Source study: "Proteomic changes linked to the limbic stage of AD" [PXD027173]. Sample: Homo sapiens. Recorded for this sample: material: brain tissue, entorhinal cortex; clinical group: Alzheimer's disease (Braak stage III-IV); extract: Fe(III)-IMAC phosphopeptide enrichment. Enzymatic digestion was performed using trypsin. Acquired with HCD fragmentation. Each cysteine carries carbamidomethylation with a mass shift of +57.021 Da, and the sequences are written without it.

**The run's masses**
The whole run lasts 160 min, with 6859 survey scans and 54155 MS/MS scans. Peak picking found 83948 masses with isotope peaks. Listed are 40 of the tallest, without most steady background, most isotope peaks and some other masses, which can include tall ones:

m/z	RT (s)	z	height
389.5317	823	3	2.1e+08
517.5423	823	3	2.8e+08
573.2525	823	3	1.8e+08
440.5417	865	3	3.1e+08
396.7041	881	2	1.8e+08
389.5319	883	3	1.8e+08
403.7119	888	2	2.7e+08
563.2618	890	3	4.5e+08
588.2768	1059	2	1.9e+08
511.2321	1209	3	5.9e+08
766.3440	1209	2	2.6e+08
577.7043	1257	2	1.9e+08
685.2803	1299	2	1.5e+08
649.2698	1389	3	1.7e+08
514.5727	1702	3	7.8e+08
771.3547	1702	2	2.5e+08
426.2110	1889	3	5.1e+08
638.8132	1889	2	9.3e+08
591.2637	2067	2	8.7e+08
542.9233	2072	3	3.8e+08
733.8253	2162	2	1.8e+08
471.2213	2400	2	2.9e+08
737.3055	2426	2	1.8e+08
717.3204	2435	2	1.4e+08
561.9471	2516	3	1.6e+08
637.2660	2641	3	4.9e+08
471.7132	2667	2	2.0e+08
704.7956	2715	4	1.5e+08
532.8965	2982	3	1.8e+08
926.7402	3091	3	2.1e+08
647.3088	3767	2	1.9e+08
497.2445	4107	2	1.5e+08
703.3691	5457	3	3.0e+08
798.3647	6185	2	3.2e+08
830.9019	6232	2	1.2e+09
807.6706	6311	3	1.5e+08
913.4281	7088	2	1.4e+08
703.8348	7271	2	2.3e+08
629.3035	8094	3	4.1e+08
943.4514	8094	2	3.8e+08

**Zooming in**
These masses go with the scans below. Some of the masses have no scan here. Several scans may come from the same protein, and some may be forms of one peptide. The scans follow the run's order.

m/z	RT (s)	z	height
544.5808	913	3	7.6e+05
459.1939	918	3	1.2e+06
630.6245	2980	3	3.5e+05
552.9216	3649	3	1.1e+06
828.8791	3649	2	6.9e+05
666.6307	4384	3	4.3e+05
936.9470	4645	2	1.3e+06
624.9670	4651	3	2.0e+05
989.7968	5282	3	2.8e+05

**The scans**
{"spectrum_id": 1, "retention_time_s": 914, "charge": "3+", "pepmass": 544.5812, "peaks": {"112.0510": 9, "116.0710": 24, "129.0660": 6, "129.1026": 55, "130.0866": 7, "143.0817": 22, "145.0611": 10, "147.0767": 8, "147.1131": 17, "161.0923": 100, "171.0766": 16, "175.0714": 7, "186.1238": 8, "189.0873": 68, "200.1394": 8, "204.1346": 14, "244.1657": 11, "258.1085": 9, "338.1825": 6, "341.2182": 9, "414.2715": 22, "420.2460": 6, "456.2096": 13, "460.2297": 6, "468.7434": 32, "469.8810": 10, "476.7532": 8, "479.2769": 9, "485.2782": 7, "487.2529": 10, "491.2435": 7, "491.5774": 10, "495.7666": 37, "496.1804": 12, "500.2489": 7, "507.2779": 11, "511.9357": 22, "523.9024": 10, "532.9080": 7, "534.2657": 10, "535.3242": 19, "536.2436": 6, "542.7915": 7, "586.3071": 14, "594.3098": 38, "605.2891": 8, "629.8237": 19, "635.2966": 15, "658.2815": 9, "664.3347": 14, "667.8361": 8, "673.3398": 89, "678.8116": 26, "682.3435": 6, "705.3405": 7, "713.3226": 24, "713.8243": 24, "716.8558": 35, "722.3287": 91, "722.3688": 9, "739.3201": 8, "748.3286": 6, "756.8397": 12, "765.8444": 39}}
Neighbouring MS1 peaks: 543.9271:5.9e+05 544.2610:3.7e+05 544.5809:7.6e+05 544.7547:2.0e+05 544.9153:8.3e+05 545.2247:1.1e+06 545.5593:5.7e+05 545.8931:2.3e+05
Best candidate: TSSSSDDSKRS[Phospho]PLGK 80% / TSSSSDDS[Phospho]KRSPLGK 15%
Positional isomers that this scan does not fully resolve.
Peak annotations for the first candidate: 147.1131 = y1; 204.1346 = y2; 414.2715 = y4; 476.7532 = y8(2+); 534.2657 = y9(2+); 635.2966 = y11(2+); 678.8116 = y12(2+); 722.3287 = y13(2+); 765.8444 = y14(2+); 189.0873 = b2; 129.1026 = y1-H2O; 130.0866 = y1-NH3; 186.1238 = y2-H2O; 485.2782 = y9-H3PO4(2+); 542.7915 = y10-H3PO4(2+); 586.3071 = y11-H3PO4(2+); 629.8237 = y12-H3PO4(2+); 673.3398 = y13-H3PO4(2+); 713.3226 = y13-H2O(2+); 716.8558 = y14-H3PO4(2+); 756.8397 = y14-H2O(2+); 171.0766 = b2-H2O; 258.1085 = b3-H2O; 161.0923 = a2; 147.0767 = internal SS-CO; 175.0714 = internal SS; 713.8243 = y13-H2O(2+) iso1

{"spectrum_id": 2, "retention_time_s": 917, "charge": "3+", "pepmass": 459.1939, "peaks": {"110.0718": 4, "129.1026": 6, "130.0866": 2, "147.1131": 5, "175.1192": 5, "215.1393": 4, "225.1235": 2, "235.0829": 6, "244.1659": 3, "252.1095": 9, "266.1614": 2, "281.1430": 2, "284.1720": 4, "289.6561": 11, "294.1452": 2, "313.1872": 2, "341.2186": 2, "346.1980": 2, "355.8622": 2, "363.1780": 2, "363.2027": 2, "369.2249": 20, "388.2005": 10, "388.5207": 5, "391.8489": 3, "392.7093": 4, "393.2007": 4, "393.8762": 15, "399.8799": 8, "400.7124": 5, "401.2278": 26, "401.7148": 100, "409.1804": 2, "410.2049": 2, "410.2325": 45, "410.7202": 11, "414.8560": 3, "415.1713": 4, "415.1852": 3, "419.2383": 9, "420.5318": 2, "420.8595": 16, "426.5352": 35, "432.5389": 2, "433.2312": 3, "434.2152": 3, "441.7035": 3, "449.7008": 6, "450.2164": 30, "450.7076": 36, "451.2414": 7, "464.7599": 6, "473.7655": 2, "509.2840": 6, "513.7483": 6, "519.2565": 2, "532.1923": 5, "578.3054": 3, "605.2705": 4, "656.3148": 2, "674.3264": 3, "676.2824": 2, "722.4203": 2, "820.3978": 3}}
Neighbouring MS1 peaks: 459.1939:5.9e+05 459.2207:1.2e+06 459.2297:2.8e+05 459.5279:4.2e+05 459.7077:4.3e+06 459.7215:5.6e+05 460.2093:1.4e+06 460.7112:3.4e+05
Best candidate: NHKPSRS[Phospho]FS[Phospho]R 40% / NHKPS[Phospho]RSFS[Phospho]R 25% / NHKPS[Phospho]RS[Phospho]FSR 25%
Positional isomers that this scan does not fully resolve.
Peak annotations for the first candidate: 175.1192 = y1; 252.1095 = b2; 449.7008 = y7-H3PO4(2+); 513.7483 = y8-H3PO4(2+); 235.0829 = b2-NH3; 363.1780 = b3-NH3; 426.5352 = precursor-H3PO4(3+); 110.0718 = H immonium

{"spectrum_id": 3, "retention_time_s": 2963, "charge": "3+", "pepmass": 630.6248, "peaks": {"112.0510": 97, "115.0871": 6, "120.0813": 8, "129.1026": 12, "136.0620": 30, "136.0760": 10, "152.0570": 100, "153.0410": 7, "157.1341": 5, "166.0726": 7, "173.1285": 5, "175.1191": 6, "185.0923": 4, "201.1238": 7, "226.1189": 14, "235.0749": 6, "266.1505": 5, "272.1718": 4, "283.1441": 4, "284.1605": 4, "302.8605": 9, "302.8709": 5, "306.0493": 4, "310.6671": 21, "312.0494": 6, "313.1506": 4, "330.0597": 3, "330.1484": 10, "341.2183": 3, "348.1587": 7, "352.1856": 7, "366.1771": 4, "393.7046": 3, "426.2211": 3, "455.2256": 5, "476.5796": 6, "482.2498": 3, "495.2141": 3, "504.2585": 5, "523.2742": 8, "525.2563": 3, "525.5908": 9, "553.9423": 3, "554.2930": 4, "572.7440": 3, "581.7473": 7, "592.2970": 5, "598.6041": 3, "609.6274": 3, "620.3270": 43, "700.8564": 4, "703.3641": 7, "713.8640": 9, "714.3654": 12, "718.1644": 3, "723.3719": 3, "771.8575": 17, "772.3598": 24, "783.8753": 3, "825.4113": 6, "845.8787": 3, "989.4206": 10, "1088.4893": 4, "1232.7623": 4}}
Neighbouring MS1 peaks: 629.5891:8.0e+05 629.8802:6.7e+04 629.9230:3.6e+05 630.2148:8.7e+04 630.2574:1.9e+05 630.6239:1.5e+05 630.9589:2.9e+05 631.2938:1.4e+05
Best candidate: LSM[Oxidation]PQSAAVSTT[Phospho]PPHNR 95%
Peak annotations: 175.1191 = y1; 426.2211 = y3; 523.2742 = y4; 620.3270 = y5; 310.6671 = y5(2+); 989.4206 = y8; 495.2141 = y8(2+); 1088.4893 = y9; 771.8575 = y14(2+); 201.1238 = b2; 348.1587 = b3; 703.3641 = y6-H3PO4; 352.1856 = y6-H3PO4(2+); 284.1605 = b3-CH4SO; 330.1484 = b3-H2O; 173.1285 = a2; 313.1506 = internal PQS; 455.2256 = internal PQSAA; 554.2930 = internal PQSAAV; 772.3598 = y14(2+) iso1

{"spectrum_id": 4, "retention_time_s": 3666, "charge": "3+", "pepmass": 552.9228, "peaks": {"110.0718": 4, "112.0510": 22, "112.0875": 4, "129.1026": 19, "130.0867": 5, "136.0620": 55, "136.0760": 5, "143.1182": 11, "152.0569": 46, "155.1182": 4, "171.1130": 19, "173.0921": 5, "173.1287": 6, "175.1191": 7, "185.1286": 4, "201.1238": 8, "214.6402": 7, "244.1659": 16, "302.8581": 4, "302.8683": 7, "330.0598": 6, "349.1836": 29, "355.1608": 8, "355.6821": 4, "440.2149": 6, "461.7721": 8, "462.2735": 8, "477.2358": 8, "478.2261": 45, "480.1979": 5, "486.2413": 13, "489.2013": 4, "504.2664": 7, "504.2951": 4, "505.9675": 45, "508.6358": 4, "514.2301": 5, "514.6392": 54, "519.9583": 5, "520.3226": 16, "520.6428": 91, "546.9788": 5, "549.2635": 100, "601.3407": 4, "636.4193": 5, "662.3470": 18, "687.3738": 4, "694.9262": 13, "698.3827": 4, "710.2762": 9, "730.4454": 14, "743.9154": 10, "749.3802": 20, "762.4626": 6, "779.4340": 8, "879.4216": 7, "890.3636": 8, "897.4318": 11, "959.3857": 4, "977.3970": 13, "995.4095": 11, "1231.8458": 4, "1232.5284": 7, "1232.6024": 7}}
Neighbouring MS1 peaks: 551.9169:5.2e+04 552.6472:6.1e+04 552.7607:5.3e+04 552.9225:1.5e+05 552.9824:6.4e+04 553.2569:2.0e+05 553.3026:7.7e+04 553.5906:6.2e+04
Best candidate: GDS[Phospho]LKEPTSIAESSR 98%
Peak annotations: 175.1191 = y1; 349.1836 = y3; 478.2261 = y4; 549.2635 = y5; 662.3470 = y6; 749.3802 = y7; 710.2762 = b6; 995.4095 = b9; 355.1608 = b4-H3PO4; 890.3636 = b8-H2O; 897.4318 = b9-H3PO4; 977.3970 = b9-H2O; 489.2013 = b9-H2O(2+); 112.0875 = R-NH3 immonium

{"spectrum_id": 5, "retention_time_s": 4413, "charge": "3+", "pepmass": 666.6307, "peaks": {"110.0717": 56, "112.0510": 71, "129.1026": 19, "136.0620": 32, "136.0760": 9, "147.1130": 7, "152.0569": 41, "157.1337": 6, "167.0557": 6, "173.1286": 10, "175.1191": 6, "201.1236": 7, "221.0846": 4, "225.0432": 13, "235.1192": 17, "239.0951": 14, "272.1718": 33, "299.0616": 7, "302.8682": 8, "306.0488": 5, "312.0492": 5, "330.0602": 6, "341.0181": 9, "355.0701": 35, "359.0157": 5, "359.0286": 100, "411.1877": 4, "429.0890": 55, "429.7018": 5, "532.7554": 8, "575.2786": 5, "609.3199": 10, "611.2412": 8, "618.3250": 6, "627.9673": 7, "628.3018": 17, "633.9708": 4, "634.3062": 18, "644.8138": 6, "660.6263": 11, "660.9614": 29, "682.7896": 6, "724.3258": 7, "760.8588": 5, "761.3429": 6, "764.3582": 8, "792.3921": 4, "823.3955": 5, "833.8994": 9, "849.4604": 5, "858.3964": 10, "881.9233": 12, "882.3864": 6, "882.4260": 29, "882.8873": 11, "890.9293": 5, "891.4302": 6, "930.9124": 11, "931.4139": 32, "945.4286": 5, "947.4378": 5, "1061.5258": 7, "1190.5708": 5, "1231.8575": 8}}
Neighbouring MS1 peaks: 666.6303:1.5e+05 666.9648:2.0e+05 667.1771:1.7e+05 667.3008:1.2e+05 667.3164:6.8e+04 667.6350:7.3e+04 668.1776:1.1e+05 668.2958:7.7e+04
Best candidate: HPSYRS[Phospho]EPSLEPESFR 45% / HPS[Phospho]YRSEPSLEPESFR 35% / HPSY[Phospho]RSEPSLEPESFR 10%
Positional isomers that this scan does not fully resolve.
Peak annotations for the first candidate: 175.1191 = y1; 764.3582 = y6; 1061.5258 = y9; 1190.5708 = y10; 882.3864 = y14(2+); 930.9124 = y15(2+); 235.1192 = b2; 881.9233 = y15-H3PO4(2+); 633.9708 = precursor-H3PO4(3+); 660.6263 = precursor-H2O(3+); 660.9614 = precursor-NH3(3+); 110.0717 = H immonium; 136.0760 = Y immonium; 882.8873 = y14(2+) iso1

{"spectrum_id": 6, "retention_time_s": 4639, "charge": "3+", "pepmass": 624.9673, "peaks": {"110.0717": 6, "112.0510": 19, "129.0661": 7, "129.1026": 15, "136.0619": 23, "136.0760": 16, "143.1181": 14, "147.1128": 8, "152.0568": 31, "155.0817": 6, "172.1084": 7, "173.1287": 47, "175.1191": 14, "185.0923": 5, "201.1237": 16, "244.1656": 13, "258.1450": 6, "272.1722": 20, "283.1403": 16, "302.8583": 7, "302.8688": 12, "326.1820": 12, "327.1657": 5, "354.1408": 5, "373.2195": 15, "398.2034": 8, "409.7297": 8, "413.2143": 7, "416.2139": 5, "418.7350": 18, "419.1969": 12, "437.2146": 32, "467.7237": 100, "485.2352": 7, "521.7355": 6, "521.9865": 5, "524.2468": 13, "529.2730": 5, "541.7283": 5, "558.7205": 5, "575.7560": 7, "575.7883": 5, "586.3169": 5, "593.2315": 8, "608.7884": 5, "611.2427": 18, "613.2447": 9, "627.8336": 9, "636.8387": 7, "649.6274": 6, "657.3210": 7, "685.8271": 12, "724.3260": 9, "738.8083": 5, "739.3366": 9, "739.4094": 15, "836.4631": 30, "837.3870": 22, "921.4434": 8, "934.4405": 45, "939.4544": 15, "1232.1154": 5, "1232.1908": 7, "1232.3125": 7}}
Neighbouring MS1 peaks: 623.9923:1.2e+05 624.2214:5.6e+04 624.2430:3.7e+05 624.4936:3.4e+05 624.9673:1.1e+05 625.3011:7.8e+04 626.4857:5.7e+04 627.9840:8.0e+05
Best candidate: SLGSASPGPGQPPLSS[Phospho]PTR 80% / SLGSASPGPGQPPLS[Phospho]SPTR 20%
Positional isomers that this scan does not fully resolve.
Peak annotations for the first candidate: 175.1191 = y1; 373.2195 = y3; 837.3870 = y7; 419.1969 = y7(2+); 934.4405 = y8; 467.7237 = y8(2+); 608.7884 = y11(2+); 685.8271 = y13(2+); 201.1237 = b2; 258.1450 = b3; 416.2139 = b5; 657.3210 = b8; 939.4544 = b11; 529.2730 = y5-H3PO4; 739.4094 = y7-H3PO4; 836.4631 = y8-H3PO4; 418.7350 = y8-H3PO4(2+); 636.8387 = y13-H3PO4(2+); 327.1657 = b4-H2O; 398.2034 = b5-H2O; 485.2352 = b6-H2O; 921.4434 = b11-H2O; 173.1287 = a2; 155.0817 = internal PG; 185.0923 = internal SP; 283.1403 = internal PGQ; 437.2146 = internal PGPGQ

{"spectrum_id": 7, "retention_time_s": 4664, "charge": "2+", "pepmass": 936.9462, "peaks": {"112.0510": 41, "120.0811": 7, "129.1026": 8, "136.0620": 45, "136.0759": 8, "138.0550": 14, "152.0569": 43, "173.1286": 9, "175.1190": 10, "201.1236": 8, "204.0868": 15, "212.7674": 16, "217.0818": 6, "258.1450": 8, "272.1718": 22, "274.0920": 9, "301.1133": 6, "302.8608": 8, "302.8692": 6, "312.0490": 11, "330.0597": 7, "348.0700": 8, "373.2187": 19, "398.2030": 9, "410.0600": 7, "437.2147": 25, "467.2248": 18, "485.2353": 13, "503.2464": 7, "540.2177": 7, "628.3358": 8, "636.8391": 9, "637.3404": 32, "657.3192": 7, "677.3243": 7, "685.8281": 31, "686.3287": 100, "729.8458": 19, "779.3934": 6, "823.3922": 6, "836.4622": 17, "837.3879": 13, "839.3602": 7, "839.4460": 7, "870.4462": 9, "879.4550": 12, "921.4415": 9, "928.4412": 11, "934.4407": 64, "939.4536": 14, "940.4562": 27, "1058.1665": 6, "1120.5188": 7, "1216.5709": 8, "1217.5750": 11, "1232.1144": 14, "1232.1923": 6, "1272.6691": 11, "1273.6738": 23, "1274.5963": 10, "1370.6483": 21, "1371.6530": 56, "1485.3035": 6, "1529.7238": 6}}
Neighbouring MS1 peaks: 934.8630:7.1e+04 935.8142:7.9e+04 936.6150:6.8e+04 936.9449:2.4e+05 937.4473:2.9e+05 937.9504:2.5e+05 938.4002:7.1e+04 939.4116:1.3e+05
Best candidate: SLGSASPGPGQPPLSS[Phospho]PTR 95%
Peak annotations: 175.1190 = y1; 373.2187 = y3; 540.2177 = y4; 837.3879 = y7; 934.4407 = y8; 1216.5709 = y11; 1370.6483 = y13; 685.8281 = y13(2+); 201.1236 = b2; 258.1450 = b3; 503.2464 = b6; 657.3192 = b8; 939.4536 = b11; 836.4622 = y8-H3PO4; 1272.6691 = y13-H3PO4; 636.8391 = y13-H3PO4(2+); 398.2030 = b5-H2O; 485.2353 = b6-H2O; 921.4415 = b11-H2O; 173.1286 = a2; 928.4412 = precursor-NH3(2+); 437.2147 = internal PGPGQ; 1217.5750 = y11 iso1

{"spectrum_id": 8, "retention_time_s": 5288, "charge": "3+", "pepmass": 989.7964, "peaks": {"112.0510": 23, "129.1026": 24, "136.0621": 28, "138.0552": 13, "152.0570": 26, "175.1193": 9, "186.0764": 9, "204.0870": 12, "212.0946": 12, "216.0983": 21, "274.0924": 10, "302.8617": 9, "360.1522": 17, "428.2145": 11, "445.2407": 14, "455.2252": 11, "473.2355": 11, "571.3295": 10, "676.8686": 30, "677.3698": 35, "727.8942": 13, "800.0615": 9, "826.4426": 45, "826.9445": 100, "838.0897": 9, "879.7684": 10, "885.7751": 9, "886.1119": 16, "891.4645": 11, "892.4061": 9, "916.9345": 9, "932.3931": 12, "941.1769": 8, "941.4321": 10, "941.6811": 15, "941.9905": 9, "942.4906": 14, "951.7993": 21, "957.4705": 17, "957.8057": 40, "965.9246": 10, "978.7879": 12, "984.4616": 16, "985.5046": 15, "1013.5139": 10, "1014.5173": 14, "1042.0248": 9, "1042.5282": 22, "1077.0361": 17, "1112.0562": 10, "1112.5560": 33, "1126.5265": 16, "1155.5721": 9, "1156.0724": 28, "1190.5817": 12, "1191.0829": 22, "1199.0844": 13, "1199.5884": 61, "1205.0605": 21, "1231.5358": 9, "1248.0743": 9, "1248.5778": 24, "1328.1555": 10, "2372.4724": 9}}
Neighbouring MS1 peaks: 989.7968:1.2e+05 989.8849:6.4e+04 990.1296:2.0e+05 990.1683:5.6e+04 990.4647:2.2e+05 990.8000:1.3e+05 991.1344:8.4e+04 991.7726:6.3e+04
Best candidate: TNSGISSAS[Phospho]GGSTEPTTPDSERPAQALLR 85% / TNSGISS[Phospho]ASGGSTEPTTPDSERPAQALLR 5%
Positional isomers that this scan does not fully resolve.
Peak annotations for the first candidate: 175.1193 = y1; 676.8686 = y12(2+); 826.4426 = y15(2+); 1013.5139 = y19(2+); 1042.0248 = y20(2+); 1248.0743 = y24(2+); 216.0983 = b2; 360.1522 = b4; 473.2355 = b5; 1112.0562 = y22-H3PO4(2+); 1155.5721 = y23-H3PO4(2+); 1199.0844 = y24-H3PO4(2+); 455.2252 = b5-H2O; 445.2407 = a5; 677.3698 = y12(2+) iso1; 1248.5778 = y24(2+) iso1

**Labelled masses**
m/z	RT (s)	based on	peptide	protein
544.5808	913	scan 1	TSSSSDDSKRS[Phospho]PLGK (site uncertain)	ZDHHC5
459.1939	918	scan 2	NHKPSRS[Phospho]FS[Phospho]R (site uncertain)	SRSF3
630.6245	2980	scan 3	LSM[Oxidation]PQSAAVSTT[Phospho]PPHNR	RALGAPB
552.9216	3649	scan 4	GDS[Phospho]LKEPTSIAESSR	ZDHHC5
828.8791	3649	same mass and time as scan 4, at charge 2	GDS[Phospho]LKEPTSIAESSR	ZDHHC5
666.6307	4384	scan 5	HPSYRS[Phospho]EPSLEPESFR (site uncertain)	ZDHHC5
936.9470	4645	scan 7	SLGSASPGPGQPPLSS[Phospho]PTR	ZDHHC5
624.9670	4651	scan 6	SLGSASPGPGQPPLSS[Phospho]PTR (site uncertain)	ZDHHC5
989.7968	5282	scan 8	TNSGISSAS[Phospho]GGSTEPTTPDSERPAQALLR (site uncertain)	RALGAPB

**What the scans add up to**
- Scans 1, 4, 5, 6 and 7: 4 peptides of Palmitoyltransferase ZDHHC5 (ZDHHC5, Q9C0B5). These scans cover residues 378-408, 583-597 and 679-697 of its 715 residues.
- Scans 3 and 8: 2 peptides of Ral GTPase-activating protein subunit beta (RALGAPB, Q86X10). These scans cover residues 368-384 and 718-746 of its 1494 residues.